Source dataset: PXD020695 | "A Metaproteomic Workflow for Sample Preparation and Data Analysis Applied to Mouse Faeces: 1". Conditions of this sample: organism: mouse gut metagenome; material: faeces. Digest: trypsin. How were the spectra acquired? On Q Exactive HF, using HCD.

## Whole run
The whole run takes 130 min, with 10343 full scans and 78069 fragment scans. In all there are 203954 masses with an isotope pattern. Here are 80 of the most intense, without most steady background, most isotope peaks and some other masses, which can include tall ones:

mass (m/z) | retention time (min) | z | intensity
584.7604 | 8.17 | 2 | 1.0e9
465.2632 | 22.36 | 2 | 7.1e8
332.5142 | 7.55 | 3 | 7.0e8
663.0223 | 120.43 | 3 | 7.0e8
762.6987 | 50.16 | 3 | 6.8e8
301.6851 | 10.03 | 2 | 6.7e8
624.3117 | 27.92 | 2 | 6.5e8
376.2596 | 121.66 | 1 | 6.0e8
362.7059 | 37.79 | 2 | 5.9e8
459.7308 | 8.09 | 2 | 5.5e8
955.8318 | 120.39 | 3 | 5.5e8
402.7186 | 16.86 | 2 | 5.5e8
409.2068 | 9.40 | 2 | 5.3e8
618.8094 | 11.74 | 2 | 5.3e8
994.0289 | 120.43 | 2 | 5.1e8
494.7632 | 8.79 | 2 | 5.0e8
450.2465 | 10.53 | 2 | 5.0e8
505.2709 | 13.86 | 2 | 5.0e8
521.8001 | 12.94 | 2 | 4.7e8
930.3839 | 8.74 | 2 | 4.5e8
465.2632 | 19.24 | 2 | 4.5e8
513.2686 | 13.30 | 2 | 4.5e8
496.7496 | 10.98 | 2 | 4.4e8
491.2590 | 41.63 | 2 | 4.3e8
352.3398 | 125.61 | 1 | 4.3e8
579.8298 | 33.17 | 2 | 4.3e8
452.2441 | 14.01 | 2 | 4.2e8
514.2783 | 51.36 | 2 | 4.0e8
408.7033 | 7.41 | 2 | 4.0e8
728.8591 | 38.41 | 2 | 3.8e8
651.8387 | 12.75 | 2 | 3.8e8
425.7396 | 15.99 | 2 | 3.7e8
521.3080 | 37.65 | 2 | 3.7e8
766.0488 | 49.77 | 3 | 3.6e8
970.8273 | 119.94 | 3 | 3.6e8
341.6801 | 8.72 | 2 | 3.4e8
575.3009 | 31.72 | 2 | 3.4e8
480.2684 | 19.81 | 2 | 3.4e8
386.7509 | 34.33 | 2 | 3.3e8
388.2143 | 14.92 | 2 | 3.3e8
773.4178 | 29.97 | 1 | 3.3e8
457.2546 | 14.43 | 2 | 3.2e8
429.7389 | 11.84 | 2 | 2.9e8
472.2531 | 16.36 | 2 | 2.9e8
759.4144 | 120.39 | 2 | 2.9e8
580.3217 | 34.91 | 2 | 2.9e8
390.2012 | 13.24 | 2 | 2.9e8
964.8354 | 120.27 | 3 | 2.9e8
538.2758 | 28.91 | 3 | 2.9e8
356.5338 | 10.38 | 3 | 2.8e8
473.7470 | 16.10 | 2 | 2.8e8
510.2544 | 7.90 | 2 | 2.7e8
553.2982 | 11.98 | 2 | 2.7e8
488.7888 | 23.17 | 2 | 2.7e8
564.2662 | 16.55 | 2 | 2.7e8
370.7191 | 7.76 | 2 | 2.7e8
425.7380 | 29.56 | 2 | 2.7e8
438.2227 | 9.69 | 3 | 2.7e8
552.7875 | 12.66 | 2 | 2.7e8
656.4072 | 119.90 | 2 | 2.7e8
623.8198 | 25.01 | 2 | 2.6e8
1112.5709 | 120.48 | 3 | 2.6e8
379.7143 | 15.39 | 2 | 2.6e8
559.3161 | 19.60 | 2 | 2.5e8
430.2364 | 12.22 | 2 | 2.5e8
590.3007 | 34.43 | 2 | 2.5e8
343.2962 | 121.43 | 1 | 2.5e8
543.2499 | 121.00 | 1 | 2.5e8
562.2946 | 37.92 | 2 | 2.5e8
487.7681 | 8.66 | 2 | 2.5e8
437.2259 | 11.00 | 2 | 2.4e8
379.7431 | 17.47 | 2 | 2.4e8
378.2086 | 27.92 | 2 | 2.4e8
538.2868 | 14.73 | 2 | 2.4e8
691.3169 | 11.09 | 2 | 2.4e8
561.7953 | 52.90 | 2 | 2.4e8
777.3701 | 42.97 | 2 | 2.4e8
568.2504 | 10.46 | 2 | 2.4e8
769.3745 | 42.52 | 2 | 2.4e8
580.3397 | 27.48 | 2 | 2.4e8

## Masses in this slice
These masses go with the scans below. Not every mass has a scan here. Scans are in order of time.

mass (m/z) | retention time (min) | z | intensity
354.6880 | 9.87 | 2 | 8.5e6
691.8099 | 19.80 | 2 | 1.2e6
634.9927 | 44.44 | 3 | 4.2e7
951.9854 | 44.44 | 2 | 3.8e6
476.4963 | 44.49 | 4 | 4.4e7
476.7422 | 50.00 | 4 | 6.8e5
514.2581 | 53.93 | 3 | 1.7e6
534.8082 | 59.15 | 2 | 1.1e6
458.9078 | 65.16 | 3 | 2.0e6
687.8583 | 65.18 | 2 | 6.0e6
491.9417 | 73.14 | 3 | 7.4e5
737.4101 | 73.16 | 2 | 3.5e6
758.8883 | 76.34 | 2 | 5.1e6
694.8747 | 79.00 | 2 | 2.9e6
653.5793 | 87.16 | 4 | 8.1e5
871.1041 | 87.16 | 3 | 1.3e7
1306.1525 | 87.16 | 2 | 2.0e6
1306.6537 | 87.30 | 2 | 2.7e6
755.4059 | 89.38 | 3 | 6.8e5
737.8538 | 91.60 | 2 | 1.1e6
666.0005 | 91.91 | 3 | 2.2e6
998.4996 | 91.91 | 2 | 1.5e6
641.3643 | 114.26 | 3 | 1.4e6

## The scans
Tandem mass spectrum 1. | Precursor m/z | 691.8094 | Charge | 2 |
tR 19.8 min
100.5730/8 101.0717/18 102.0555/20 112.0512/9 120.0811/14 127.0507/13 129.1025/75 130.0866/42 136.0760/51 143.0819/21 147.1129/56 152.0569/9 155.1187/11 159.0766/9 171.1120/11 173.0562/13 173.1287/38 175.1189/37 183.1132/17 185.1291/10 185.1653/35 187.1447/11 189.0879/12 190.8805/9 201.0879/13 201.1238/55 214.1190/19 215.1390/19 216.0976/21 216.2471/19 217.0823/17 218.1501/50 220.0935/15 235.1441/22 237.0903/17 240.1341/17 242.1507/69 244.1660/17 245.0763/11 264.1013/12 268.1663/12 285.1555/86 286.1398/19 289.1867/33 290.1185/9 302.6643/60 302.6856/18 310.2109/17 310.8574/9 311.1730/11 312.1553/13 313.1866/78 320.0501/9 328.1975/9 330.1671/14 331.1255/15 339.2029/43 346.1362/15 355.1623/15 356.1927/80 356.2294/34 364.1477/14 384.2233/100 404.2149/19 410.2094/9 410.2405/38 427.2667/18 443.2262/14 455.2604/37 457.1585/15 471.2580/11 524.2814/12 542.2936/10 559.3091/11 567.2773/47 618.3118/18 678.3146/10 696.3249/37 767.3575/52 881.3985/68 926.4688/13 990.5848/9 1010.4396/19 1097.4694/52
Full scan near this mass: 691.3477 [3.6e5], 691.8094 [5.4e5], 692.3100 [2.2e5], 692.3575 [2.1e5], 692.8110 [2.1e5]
Best match: GDLSENAEYDAAK [99%]
Ion assignments:
- y1-H2O, 129.1025
- y8, 881.3985
- y1, 147.1129
- y2-NH3, 201.1238
- y7, 767.3575
- y10, 1097.4694
- Imm-Y, 136.0760
- y2, 218.1501
- y5, 567.2773
- y1-NH3, 130.0866
- y6, 696.3249
- y3, 289.1867
- Imm-E, 102.0555
- y9, 1010.4396
- y4, 404.2149
- b3, 286.1398
- b4-H2O, 355.1623
- internal SEN, 331.1255
- internal AEY, 364.1477
- internal LSE, 330.1671
- internal LSE-H2O, 312.1553
- b2, 173.0562
- y6-H2O, 678.3146

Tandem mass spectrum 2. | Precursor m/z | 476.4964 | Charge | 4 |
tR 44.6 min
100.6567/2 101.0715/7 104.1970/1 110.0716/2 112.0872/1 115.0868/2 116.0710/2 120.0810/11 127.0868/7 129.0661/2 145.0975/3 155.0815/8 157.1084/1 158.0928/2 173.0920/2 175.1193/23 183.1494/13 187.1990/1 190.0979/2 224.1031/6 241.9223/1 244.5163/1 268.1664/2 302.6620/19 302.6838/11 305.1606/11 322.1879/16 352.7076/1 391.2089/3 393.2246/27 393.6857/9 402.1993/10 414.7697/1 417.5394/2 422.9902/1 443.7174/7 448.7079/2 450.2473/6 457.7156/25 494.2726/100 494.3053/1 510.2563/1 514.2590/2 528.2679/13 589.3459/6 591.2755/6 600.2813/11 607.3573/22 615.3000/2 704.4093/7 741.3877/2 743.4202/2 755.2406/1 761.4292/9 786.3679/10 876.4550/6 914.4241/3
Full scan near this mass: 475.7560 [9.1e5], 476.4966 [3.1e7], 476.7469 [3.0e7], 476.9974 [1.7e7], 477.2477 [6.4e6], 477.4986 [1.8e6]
Best match: RFSHSGNQLDGPITAFR [99%]
Ion assignments:
- y4, 494.2726
- y3, 393.2246
- b8++, 457.7156
- y1, 175.1193
- y5, 607.3573
- y2, 322.1879
- b4, 528.2679
- y2-NH3, 305.1606
- b11++, 600.2813
- Imm-F, 120.0810
- b7, 786.3679
- y7, 761.4292
- b7++, 393.6857
- internal GP, 155.0815
- internal GP-CO, 127.0868
- y6, 704.4093
- Imm-Q, 101.0715
- b11-H2O++, 591.2755
- y8, 876.4550
- y5-H2O, 589.3459
- internal TA-CO, 145.0975
- b8, 914.4241
- b3, 391.2089
- internal TA, 173.0920
- Imm-H, 110.0716
- b5, 615.3000
- b9++, 514.2590
- y1-NH3, 158.0928
- b8-H2O++, 448.7079
- internal GPI, 268.1664
- y7-H2O, 743.4202
- b4-H2O, 510.2563
- y1-H2O, 157.1084
- y6++, 352.7076
- Imm-R-NH3, 112.0872

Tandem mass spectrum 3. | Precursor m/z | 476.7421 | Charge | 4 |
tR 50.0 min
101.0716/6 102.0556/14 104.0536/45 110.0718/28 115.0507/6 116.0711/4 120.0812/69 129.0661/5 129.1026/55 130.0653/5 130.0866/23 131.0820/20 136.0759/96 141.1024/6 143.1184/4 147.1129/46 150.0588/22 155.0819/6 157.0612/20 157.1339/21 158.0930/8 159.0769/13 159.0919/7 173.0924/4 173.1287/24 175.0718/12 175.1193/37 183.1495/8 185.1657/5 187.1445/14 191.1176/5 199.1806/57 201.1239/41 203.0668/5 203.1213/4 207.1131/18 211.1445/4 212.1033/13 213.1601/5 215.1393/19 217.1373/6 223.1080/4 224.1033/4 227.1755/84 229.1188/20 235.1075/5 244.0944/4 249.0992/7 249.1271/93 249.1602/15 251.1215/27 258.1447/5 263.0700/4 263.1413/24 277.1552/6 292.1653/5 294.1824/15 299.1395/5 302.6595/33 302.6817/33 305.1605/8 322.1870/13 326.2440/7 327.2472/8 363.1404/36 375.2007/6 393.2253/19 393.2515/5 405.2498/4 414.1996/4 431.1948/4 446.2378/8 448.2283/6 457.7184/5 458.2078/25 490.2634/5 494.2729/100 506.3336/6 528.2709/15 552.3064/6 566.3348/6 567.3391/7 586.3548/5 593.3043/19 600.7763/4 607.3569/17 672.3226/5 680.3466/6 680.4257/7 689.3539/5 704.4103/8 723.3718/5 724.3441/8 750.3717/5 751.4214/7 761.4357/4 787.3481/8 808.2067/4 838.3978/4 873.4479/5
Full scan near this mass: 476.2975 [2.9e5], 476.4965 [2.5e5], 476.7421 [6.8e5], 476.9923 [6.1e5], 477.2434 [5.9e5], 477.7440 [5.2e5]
Compared with scan 2, the neutral mass is about 0.98 Da heavier. Recurring here: that scan's b4, y1, y2, y3, y4, y5, y6 and y7. Moved by the same mass, divided by the ion's charge: scan 2's b7 to 787.3481, b8++ to 458.2078, b11++ to 600.7763.
Best match: RFSHSGN[Deamidated]QLDGPITAFR [90%]; or RFSHSGNQ[Deamidated]LDGPITAFR [5%]
Localization is not certain.
Ion assignments for the leading candidate:
- y4, 494.2729
- Imm-F, 120.0812
- y1, 175.1193
- Imm-H, 110.0718
- b8++, 458.2078
- y3, 393.2253
- y5, 607.3569
- b4, 528.2709
- y2, 322.1870
- y2-NH3, 305.1605
- b7, 787.3481
- y1-NH3, 158.0930
- y6, 704.4103
- Imm-Q, 101.0716
- b6, 672.3226
- b11++, 600.7763
- internal GN[Deamidated]QL, 414.1996
- y7, 761.4357

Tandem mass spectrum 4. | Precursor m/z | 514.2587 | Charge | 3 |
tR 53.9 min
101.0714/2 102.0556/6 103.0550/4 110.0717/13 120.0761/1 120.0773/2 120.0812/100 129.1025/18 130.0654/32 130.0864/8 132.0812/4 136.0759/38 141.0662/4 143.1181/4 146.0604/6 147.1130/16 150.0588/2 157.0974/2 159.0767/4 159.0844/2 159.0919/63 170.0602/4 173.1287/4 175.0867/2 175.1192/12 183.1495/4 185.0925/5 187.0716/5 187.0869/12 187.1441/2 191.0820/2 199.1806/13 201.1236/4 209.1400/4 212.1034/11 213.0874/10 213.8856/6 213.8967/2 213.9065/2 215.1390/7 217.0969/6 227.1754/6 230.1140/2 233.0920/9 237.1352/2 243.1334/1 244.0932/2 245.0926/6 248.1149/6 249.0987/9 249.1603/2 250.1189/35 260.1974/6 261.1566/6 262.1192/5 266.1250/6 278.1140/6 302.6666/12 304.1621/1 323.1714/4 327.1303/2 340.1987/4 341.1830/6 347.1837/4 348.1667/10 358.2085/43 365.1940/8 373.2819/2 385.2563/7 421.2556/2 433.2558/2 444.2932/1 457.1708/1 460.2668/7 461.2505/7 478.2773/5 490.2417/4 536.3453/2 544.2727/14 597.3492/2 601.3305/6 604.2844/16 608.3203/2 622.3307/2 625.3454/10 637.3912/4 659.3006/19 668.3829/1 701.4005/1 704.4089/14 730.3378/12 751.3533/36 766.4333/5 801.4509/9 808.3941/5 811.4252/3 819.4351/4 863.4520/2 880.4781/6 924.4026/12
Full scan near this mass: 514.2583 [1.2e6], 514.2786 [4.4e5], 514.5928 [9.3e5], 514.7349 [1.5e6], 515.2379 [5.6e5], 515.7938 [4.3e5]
Best match: QHVLFWADGEPNK [99%]
Ion assignments:
- Imm-F, 120.0812
- Imm-W, 159.0919
- y3, 358.2085
- y6, 659.3006
- y1-H2O, 129.1025
- y1, 147.1130
- y5, 544.2727
- Imm-H, 110.0717
- y7, 730.3378
- internal PN, 212.1034
- b3-NH3, 348.1667
- b5, 625.3454
- b2-NH3, 249.0987
- b3, 365.1940
- y1-NH3, 130.0864
- b4-H2O, 460.2668
- b4-NH3, 461.2505
- y3-NH3, 341.1830
- b2, 266.1250
- b2-H2O, 248.1149
- Imm-E, 102.0556
- y2, 261.1566
- internal AD, 187.0716
- b4, 478.2773
- internal AD-CO, 159.0767
- b3-H2O, 347.1837
- b8-H2O++, 490.2417
- internal HV-CO, 209.1400
- y3-H2O, 340.1987
- b6, 811.4252
- a1, 101.0714
- internal ADG, 244.0932
- internal HV, 237.1352
- a5, 597.3492
- b5-NH3, 608.3203

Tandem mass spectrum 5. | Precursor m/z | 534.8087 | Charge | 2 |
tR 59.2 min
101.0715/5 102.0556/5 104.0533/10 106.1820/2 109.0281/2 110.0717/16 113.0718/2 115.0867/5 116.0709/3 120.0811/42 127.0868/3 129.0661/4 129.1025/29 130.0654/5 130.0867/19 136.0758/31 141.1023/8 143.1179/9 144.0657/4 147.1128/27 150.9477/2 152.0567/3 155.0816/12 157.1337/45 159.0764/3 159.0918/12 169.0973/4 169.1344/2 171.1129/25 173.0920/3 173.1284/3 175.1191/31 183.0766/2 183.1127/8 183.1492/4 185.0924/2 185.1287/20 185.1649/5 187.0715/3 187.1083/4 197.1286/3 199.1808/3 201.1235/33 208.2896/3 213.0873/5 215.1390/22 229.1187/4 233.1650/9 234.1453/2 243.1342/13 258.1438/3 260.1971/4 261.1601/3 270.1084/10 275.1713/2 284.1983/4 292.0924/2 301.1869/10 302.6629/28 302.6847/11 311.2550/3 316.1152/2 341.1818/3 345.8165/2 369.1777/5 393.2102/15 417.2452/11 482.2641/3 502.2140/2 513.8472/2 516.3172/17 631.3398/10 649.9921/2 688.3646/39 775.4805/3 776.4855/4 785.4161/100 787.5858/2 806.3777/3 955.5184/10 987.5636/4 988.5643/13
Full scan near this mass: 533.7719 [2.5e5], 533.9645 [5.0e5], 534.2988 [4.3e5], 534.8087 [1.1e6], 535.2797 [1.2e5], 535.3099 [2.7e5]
Best match: LGLPGDVIER [98%]
Ion assignments:
- y7, 785.4161
- y6, 688.3646
- y1, 175.1191
- b2, 171.1129
- y4, 516.3172
- y7++, 393.2102
- y3, 417.2452
- internal PGD, 270.1084
- y5, 631.3398
- y9, 955.5184
- a2, 143.1179
- Imm-E, 102.0556
- internal PGDV, 369.1777
- b3, 284.1983
- internal PGDVI, 482.2641

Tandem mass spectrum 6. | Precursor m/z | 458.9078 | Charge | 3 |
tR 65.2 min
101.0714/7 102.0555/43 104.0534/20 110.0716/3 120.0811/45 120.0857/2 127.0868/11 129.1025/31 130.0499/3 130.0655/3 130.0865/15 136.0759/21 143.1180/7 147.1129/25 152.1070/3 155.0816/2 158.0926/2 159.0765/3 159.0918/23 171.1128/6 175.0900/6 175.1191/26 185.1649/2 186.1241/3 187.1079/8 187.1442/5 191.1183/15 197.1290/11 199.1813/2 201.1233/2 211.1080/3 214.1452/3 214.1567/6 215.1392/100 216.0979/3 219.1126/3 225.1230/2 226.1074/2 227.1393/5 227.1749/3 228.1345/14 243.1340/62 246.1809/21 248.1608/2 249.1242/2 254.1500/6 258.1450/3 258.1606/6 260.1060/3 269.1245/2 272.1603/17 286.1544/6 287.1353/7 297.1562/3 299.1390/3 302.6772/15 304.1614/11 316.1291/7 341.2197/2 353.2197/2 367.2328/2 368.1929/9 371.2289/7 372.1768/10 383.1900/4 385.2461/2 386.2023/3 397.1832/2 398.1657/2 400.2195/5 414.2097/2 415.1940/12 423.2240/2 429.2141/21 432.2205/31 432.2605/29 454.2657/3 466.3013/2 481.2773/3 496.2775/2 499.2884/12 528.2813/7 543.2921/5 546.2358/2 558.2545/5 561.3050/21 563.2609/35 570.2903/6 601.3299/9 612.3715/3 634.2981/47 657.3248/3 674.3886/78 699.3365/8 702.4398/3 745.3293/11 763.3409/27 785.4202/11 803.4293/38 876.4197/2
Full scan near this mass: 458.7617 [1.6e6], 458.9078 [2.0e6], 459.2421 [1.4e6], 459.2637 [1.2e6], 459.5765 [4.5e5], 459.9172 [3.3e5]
Best match: VQSALLEAMQER [99%]
Ion assignments:
- y5, 634.2981
- Imm-E, 102.0555
- y4, 563.2609
- y3, 432.2205
- y6, 763.3409
- y1, 175.1191
- Imm-M, 104.0534
- internal SAL, 272.1603
- b2, 228.1345
- b5, 499.2884
- y3-NH3, 415.1940
- y6-H2O, 745.3293
- y2, 304.1614
- b4-H2O, 368.1929
- Imm-Q, 101.0714
- y2-NH3, 287.1353
- y2-H2O, 286.1544
- internal SAL-H2O, 254.1500
- internal QSAL, 400.2195
- b3-H2O, 297.1562
- b4, 386.2023
- b6, 612.3715
- b2-NH3, 211.1080
- b5-H2O, 481.2773
- internal SALL, 385.2461
- y1-NH3, 158.0926
- y3-H2O, 414.2097
- y7, 876.4197
- y4-NH3, 546.2358

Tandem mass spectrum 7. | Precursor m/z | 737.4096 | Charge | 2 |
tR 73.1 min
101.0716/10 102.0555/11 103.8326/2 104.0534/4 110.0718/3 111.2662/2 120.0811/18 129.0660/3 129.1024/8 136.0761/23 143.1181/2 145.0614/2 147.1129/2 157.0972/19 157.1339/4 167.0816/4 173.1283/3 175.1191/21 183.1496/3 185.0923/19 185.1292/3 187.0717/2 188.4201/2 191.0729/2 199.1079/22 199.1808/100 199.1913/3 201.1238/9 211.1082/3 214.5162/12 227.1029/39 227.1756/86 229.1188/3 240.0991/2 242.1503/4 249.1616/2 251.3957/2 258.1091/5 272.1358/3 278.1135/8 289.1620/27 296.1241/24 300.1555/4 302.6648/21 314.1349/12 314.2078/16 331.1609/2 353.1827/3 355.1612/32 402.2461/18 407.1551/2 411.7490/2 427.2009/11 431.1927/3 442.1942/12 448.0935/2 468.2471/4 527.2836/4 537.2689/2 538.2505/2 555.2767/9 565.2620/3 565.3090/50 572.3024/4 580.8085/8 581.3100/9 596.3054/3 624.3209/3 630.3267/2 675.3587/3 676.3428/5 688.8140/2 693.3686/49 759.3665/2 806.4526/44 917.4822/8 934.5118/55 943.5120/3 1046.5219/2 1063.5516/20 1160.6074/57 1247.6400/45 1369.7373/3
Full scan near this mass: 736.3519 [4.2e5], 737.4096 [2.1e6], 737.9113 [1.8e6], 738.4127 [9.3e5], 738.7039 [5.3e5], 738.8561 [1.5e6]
Best match: LLSPEQLQYLNR [99%]
Ion assignments:
- a2, 199.1808
- b2, 227.1756
- y9, 1160.6074
- y7, 934.5118
- y4, 565.3090
- y5, 693.3686
- y10, 1247.6400
- y6, 806.4526
- internal PE, 227.1029
- internal PEQ, 355.1612
- y2, 289.1620
- internal SPE-H2O, 296.1241
- Imm-Y, 136.0761
- internal PE-CO, 199.1079
- y1, 175.1191
- y8, 1063.5516
- internal SP-CO, 157.0972
- internal SP, 185.0923
- y3, 402.2461
- b3, 314.2078
- internal SPEQ, 442.1942
- internal SPE, 314.1349
- Imm-E, 102.0555
- Imm-Q, 101.0716
- internal LS, 201.1238
- y9++ 13C, 581.3100
- y9++, 580.8085
- y7-NH3, 917.4822
- y5-NH3, 676.3428
- internal EQ, 258.1091
- internal QL, 242.1503
- internal SP-H2O, 167.0816
- internal PEQL, 468.2471
- y10++, 624.3209
- internal PEQLQ, 596.3054
- internal LS-CO, 173.1283
- y2-NH3, 272.1358
- internal EQ-H2O, 240.0991
- y8-NH3, 1046.5219
- internal PEQLQY, 759.3665

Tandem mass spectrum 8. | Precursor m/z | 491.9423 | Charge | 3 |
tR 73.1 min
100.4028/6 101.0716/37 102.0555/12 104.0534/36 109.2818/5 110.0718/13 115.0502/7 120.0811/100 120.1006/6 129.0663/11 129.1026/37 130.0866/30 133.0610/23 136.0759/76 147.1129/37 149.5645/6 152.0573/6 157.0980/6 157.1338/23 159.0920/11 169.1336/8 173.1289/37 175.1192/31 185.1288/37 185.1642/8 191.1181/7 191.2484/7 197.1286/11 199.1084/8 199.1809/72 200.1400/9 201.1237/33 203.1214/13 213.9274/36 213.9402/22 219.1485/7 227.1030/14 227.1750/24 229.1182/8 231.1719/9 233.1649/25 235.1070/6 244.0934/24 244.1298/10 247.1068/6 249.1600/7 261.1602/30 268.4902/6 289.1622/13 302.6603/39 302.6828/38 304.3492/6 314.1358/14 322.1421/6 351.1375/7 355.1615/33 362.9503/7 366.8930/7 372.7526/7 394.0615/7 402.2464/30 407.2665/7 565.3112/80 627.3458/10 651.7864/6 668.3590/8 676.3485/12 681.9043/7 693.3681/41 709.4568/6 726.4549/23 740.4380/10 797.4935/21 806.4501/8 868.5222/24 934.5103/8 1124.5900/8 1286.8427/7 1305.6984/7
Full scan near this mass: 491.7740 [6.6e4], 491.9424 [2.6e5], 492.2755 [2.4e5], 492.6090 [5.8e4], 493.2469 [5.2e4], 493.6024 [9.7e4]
The same neutral mass as scan 7, in a different charge state and at about the same time. The peaks in common include that scan's b2, y1, y2, y3, y4, y5, y6 and y7.
Best match: LLSPEQLQYLNR [99%]
Ion assignments:
- y4, 565.3112
- Imm-Y, 136.0759
- a2, 199.1809
- y5, 693.3681
- Imm-Q, 101.0716
- internal PEQ, 355.1615
- y1, 175.1192
- y3, 402.2464
- b2, 227.1750
- internal SPE, 314.1358
- y2, 289.1622
- Imm-E, 102.0555
- b6, 668.3590
- y7, 934.5103
- y6, 806.4501

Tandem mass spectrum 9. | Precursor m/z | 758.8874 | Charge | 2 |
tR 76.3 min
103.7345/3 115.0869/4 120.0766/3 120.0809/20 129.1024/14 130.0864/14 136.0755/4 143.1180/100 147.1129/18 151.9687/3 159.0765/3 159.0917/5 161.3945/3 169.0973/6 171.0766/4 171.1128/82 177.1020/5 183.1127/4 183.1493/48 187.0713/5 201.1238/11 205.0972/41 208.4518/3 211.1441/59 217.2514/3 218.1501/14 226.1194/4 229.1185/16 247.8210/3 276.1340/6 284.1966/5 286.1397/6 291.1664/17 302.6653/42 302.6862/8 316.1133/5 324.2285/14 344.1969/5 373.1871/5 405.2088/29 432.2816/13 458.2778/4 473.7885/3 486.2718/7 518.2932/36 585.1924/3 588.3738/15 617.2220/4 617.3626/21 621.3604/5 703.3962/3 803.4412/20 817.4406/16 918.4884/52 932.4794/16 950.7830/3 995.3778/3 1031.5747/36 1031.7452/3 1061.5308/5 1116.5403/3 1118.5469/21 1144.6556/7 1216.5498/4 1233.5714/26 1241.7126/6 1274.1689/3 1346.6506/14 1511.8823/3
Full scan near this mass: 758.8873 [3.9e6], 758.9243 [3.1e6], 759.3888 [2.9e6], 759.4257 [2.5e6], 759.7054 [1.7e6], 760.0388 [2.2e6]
Best match: unidentified

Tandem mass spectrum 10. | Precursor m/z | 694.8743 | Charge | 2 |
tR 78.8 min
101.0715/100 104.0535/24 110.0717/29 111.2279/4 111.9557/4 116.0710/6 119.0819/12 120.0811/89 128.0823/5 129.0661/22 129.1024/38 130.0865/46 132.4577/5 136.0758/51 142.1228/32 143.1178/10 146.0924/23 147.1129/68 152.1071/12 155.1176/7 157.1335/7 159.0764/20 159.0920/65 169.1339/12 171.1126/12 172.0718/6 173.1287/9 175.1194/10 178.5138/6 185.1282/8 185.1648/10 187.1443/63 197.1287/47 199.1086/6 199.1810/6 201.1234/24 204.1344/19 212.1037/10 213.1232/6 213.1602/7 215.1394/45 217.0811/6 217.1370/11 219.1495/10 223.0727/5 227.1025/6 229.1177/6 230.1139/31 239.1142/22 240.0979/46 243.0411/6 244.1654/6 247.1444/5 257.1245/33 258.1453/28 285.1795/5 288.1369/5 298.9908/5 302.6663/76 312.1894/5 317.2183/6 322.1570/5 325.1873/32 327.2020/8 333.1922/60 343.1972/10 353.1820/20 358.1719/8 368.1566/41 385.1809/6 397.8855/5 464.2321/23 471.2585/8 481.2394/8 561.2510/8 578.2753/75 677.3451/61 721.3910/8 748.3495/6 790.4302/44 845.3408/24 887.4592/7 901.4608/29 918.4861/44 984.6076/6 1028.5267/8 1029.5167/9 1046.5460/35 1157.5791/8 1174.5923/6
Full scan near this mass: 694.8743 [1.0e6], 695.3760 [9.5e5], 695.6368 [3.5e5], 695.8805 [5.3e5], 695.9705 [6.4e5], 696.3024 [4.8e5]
Best match: LTQQQLVNMWK [99%]
Ion assignments:
- Imm-Q, 101.0715
- y4, 578.2753
- y1, 147.1129
- Imm-W, 159.0920
- a2, 187.1443
- y5, 677.3451
- y2, 333.1922
- b2-H2O, 197.1287
- y1-NH3, 130.0865
- b2, 215.1394
- y6, 790.4302
- y7, 918.4861
- y1-H2O, 129.1024
- y8, 1046.5460
- internal QQ, 257.1245
- b3-H2O, 325.1873
- internal TQ, 230.1139
- y7-NH3, 901.4608
- Imm-M, 104.0535
- y3, 464.2321
- internal TQ-H2O, 212.1037
- internal LV-CO, 185.1648
- b3, 343.1972
- y8-NH3, 1029.5167
- internal TQQ, 358.1719
- internal LVN, 327.2020
- y4-NH3, 561.2510
- y9-NH3, 1157.5791
- b4, 471.2585
- internal LV, 213.1602
- internal QQQ, 385.1809

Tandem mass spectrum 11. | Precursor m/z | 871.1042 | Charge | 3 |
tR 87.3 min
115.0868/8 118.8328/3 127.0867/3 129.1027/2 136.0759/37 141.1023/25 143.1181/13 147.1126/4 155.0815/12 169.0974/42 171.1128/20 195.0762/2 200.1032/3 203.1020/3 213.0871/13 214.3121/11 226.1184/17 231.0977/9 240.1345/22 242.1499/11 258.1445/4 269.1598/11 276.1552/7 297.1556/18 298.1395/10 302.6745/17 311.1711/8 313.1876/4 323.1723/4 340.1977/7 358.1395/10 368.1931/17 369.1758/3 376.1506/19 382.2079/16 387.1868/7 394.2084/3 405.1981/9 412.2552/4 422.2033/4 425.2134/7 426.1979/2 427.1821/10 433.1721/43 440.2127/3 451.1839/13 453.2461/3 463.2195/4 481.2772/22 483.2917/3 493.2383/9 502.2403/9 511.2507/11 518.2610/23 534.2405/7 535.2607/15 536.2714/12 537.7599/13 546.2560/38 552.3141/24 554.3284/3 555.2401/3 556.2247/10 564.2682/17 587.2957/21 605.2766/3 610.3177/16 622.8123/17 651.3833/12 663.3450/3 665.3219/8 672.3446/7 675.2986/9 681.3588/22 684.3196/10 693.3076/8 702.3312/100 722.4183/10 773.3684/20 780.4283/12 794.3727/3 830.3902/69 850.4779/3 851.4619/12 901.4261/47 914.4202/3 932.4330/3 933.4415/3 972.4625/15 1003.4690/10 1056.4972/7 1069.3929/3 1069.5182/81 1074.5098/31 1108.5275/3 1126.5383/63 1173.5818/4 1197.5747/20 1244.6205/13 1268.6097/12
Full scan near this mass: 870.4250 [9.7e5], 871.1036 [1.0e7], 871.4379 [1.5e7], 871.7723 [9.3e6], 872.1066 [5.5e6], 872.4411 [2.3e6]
Best match: ETYGIEPAAAAVAVAAGPAAGAPAEEEK [99%]
Ion assignments:
- y6, 702.3312
- y11, 1069.5182
- y8, 830.3902
- y12, 1126.5383
- y9, 901.4261
- b4-H2O, 433.1721
- internal PA, 169.0974
- b5-H2O, 546.2560
- Imm-Y, 136.0759
- b11, 1074.5098
- internal PA-CO, 141.1023
- internal PAA, 240.1345
- internal PAAAAV, 481.2772
- y7, 773.3684
- y13, 1197.5747
- internal GI, 171.1128
- b3-H2O, 376.1506
- internal AAGP, 297.1556
- internal AGP, 226.1184
- b5, 564.2682
- internal PAAGA, 368.1931
- internal PAAAA, 382.2079
- y11++, 535.2607
- y10, 972.4625
- b13, 1244.6205
- internal GI-CO, 143.1181
- b2-H2O, 213.0871
- b4, 451.1839
- internal GP, 155.0815
- y14, 1268.6097
- a5, 536.2714
- internal AAV, 242.1499
- internal PAEE, 427.1821
- y6-H2O, 684.3196
- b10, 1003.4690
- internal PAEEE, 556.2247
- internal EPA, 298.1395
- b2, 231.0977
- y3, 405.1981
- b6-H2O, 675.2986
- internal PAAA, 311.1711
- b6, 693.3076
- y2, 276.1552
- b11-H2O, 1056.4972
- y4, 534.2405
- y7++, 387.1868
- internal YGIE, 463.2195
- internal AAAV, 313.1876
- b12, 1173.5818
- y2-H2O, 258.1445
- y1, 147.1126
- internal AAG, 200.1032
- y3++, 203.1020
- y5, 605.2766
- b9 13C, 933.4415
- internal GP-CO, 127.0867
- internal EPAA, 369.1758
- b9, 932.4330
- b9-H2O, 914.4202
- y12-H2O, 1108.5275
- y1-H2O, 129.1027

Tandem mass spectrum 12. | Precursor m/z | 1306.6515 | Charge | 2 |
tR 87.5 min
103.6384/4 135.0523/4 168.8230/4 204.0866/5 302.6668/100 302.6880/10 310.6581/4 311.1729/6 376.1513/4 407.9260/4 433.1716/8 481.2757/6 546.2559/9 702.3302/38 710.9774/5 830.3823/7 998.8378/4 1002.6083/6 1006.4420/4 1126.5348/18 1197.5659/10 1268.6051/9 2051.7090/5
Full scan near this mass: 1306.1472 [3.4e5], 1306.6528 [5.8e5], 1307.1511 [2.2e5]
Best match: ETYGIEPAAAAVAVAAGPAAGAPAEEEK as its M+1 isotope [60%]; or another sequence or form [40%]
Ion assignments:
- y6, 702.3302
- y12, 1126.5348
- y13, 1197.5659
- b5-H2O, 546.2559
- y14, 1268.6051
- b4-H2O, 433.1716
- y8, 830.3823
- internal PAAAAV, 481.2757
- b3-H2O, 376.1513

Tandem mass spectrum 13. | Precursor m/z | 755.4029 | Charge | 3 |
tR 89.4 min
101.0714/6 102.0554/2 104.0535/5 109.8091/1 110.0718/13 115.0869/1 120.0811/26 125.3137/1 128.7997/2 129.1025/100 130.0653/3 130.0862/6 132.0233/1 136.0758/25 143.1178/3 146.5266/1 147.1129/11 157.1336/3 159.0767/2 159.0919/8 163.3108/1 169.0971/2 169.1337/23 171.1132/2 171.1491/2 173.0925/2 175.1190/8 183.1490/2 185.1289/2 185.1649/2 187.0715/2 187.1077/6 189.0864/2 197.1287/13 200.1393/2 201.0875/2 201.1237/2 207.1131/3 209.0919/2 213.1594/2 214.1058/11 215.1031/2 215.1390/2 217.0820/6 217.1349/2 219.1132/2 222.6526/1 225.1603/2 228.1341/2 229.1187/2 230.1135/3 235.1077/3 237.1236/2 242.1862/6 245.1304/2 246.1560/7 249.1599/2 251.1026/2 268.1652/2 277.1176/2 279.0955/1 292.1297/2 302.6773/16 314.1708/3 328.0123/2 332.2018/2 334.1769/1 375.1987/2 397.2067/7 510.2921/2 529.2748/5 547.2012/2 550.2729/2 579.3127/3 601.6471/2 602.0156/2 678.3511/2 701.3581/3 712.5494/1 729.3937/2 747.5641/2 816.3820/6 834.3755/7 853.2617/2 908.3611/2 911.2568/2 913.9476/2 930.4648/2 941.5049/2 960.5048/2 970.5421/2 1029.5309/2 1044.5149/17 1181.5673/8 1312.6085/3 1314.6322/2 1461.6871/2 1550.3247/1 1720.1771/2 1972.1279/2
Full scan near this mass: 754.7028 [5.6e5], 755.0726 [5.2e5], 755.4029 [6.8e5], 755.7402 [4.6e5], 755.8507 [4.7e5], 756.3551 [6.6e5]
Best match: LKPVAELSIMHPISWADEAR as its M+1 isotope [90%]
Ion assignments:
- y9, 1044.5149
- Imm-H, 110.0718
- Imm-W, 159.0919
- y10, 1181.5673
- y1, 175.1190
- y7, 834.3755
- y2, 246.1560
- b2, 242.1862
- Imm-M, 104.0535
- y11, 1312.6085
- b2-NH3, 225.1603
- y3, 375.1987
- Imm-E, 102.0554

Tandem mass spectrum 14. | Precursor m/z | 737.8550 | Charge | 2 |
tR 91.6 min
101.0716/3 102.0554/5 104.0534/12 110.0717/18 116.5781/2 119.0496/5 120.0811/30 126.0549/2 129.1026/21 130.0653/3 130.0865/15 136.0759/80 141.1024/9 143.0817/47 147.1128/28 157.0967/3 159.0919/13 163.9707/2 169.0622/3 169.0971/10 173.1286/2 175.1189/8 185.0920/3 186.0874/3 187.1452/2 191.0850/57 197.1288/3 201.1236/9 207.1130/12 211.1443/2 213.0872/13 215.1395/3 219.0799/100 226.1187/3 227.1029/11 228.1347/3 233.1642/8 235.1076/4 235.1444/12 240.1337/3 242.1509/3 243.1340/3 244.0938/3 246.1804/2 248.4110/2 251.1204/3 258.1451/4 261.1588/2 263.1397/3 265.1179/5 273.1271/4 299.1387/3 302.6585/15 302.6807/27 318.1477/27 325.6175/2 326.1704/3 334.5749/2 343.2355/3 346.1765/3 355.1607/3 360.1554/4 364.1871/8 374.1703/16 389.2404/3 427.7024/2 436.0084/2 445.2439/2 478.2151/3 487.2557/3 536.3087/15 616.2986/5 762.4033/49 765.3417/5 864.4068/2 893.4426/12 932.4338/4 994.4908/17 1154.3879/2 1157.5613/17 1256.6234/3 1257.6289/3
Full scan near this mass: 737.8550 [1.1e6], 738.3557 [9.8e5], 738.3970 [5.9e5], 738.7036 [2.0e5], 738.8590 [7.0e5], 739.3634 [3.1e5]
Best match: SMVYTMPEFLEK [99%]
Ion assignments:
- b2, 219.0799
- Imm-Y, 136.0759
- a2, 191.0850
- y6, 762.4033
- Imm-F, 120.0811
- y1, 147.1128
- b3, 318.1477
- y1-H2O, 129.1026
- y8, 994.4908
- y9, 1157.5613
- internal PEF, 374.1703
- y1-NH3, 130.0865
- y4, 536.3087
- Imm-M, 104.0534
- internal VY-CO, 235.1444
- y7, 893.4426
- internal PE, 227.1029
- internal VYT, 364.1871
- internal FL-CO, 233.1642
- internal PEFLE, 616.2986
- Imm-E, 102.0554
- internal YT, 265.1179
- y2-H2O, 258.1451
- internal VYT-H2O, 346.1765
- internal VY, 263.1397
- internal LE-CO, 215.1395
- y3, 389.2404
- internal PEFL, 487.2557
- y10 13C, 1257.6289
- y10, 1256.6234
- internal LE, 243.1340
- internal FL, 261.1588

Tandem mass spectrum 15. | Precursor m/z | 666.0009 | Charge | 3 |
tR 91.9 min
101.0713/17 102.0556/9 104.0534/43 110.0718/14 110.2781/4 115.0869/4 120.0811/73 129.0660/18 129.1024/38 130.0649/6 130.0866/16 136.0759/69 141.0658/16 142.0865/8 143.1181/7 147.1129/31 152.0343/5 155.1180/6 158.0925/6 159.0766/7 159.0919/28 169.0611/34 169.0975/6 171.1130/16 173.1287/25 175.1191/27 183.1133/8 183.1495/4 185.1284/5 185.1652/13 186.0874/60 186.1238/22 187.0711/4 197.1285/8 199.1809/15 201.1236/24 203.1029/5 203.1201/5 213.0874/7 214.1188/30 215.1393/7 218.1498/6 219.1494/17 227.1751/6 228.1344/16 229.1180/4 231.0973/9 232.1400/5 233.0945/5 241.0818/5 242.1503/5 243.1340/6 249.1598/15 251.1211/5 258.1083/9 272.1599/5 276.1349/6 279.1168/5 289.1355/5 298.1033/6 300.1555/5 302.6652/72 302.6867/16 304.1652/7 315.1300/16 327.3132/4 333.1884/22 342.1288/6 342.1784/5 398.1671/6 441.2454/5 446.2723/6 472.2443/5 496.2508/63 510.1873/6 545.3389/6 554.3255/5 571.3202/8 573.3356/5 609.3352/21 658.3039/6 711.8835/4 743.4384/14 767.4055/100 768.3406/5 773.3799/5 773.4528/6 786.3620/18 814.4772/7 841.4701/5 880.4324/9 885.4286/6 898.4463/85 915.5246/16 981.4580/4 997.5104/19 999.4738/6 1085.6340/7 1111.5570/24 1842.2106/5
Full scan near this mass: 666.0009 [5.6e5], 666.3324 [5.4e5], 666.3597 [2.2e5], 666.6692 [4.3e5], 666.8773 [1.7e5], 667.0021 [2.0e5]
Best match: GQETELGAVNVMTGIYTGR [99%]
Ion assignments:
- y7, 767.4055
- y8, 898.4463
- Imm-Y, 136.0759
- y4, 496.2508
- b2, 186.0874
- Imm-M, 104.0534
- b2-NH3, 169.0611
- internal VN, 214.1188
- y1, 175.1191
- y10, 1111.5570
- internal VN-CO, 186.1238
- y3, 333.1884
- y5, 609.3352
- y9, 997.5104
- b8, 786.3620
- internal GA, 129.0660
- Imm-Q, 101.0713
- internal LG, 171.1130
- internal GAV, 228.1344
- b3, 315.1300
- internal TG-H2O, 141.0658
- internal QE, 258.1083
- Imm-E, 102.0556
- internal ET, 231.0973
- y8-H2O, 880.4324
- internal EL-CO, 215.1393
- internal ET-H2O, 213.0874
- internal LG-CO, 143.1181
- internal TG, 159.0766
- b10, 999.4738
- a2, 158.0925
- b6, 658.3039
- internal EL, 243.1340
- b9, 885.4286
- b4-H2O, 398.1671
- b3-NH3, 298.1033
- y2, 232.1400
- internal TGI, 272.1599
- internal MT, 233.0945
- internal ET-CO, 203.1029
- internal ELG, 300.1555
- internal GAVN, 342.1784
- internal LGA, 242.1503
- b10-H2O, 981.4580

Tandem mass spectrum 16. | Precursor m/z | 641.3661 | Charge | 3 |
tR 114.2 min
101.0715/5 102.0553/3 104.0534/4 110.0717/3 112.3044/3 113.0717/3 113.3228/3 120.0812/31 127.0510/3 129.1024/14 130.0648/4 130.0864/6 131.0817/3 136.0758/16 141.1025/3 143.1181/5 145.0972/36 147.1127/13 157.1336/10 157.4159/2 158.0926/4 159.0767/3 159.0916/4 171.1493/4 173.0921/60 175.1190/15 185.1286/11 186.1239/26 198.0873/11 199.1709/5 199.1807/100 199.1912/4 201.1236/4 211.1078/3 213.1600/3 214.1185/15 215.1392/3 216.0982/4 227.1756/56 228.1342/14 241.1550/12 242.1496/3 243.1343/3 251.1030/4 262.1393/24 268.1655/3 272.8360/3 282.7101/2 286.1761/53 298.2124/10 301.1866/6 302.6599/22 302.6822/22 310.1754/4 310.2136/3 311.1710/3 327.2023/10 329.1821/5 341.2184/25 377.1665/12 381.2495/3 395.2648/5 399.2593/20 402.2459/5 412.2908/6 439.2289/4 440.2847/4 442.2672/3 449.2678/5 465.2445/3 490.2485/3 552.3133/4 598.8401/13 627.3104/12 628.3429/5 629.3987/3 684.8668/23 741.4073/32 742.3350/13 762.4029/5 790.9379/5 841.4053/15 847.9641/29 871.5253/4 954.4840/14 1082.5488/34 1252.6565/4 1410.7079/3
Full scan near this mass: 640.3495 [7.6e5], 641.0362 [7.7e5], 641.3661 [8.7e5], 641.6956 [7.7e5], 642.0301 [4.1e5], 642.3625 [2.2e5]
Best match: TAIILGTGLGALVDHIDDK [90%]
Ion assignments:
- b2, 173.0921
- b3, 286.1761
- a2, 145.0972
- y10, 1082.5488
- internal GALV, 341.2184
- y2, 262.1393
- b4, 399.2593
- y7, 841.4053
- y1-H2O, 129.1024
- y8, 954.4840
- internal GLG, 228.1342
- y6, 742.3350
- y1, 147.1127
- y3, 377.1665
- y5, 627.3104
- internal GTG-H2O, 198.0873
- internal AII, 298.2124
- y1-NH3, 130.0864
- internal LGTG, 329.1821
- y15++, 762.4029
- y12, 1252.6565
- internal GTG, 216.0982
- b3-H2O, 268.1655
- y14, 1410.7079
- Imm-H, 110.0717
- b4-H2O, 381.2495
- internal LVDH, 465.2445
- internal LGA, 242.1496
- y4, 490.2485

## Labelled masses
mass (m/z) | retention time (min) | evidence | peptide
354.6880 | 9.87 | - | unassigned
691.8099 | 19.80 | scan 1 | GDLSENAEYDAAK
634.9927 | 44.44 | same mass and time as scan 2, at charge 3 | RFSHSGNQLDGPITAFR
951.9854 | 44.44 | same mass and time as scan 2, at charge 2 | RFSHSGNQLDGPITAFR
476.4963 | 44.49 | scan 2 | RFSHSGNQLDGPITAFR
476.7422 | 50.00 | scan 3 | RFSHSGN[Deamidated]QLDGPITAFR (site uncertain)
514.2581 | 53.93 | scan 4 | QHVLFWADGEPNK
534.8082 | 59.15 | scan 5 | LGLPGDVIER
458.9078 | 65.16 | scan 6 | VQSALLEAMQER
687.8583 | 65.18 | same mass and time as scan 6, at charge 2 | VQSALLEAMQER
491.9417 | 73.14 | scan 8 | LLSPEQLQYLNR
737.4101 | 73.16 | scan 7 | LLSPEQLQYLNR
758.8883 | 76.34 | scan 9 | unassigned
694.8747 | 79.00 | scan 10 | LTQQQLVNMWK
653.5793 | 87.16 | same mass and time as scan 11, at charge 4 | ETYGIEPAAAAVAVAAGPAAGAPAEEEK
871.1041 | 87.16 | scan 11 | ETYGIEPAAAAVAVAAGPAAGAPAEEEK
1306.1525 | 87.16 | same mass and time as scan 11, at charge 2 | ETYGIEPAAAAVAVAAGPAAGAPAEEEK
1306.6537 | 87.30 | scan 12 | ETYGIEPAAAAVAVAAGPAAGAPAEEEK as its M+1 isotope (uncertain)
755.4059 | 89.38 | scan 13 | LKPVAELSIMHPISWADEAR as its M+1 isotope
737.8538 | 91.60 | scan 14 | SMVYTMPEFLEK
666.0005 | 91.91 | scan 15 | GQETELGAVNVMTGIYTGR
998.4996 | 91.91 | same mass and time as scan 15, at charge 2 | GQETELGAVNVMTGIYTGR
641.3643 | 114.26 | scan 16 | TAIILGTGLGALVDHIDDK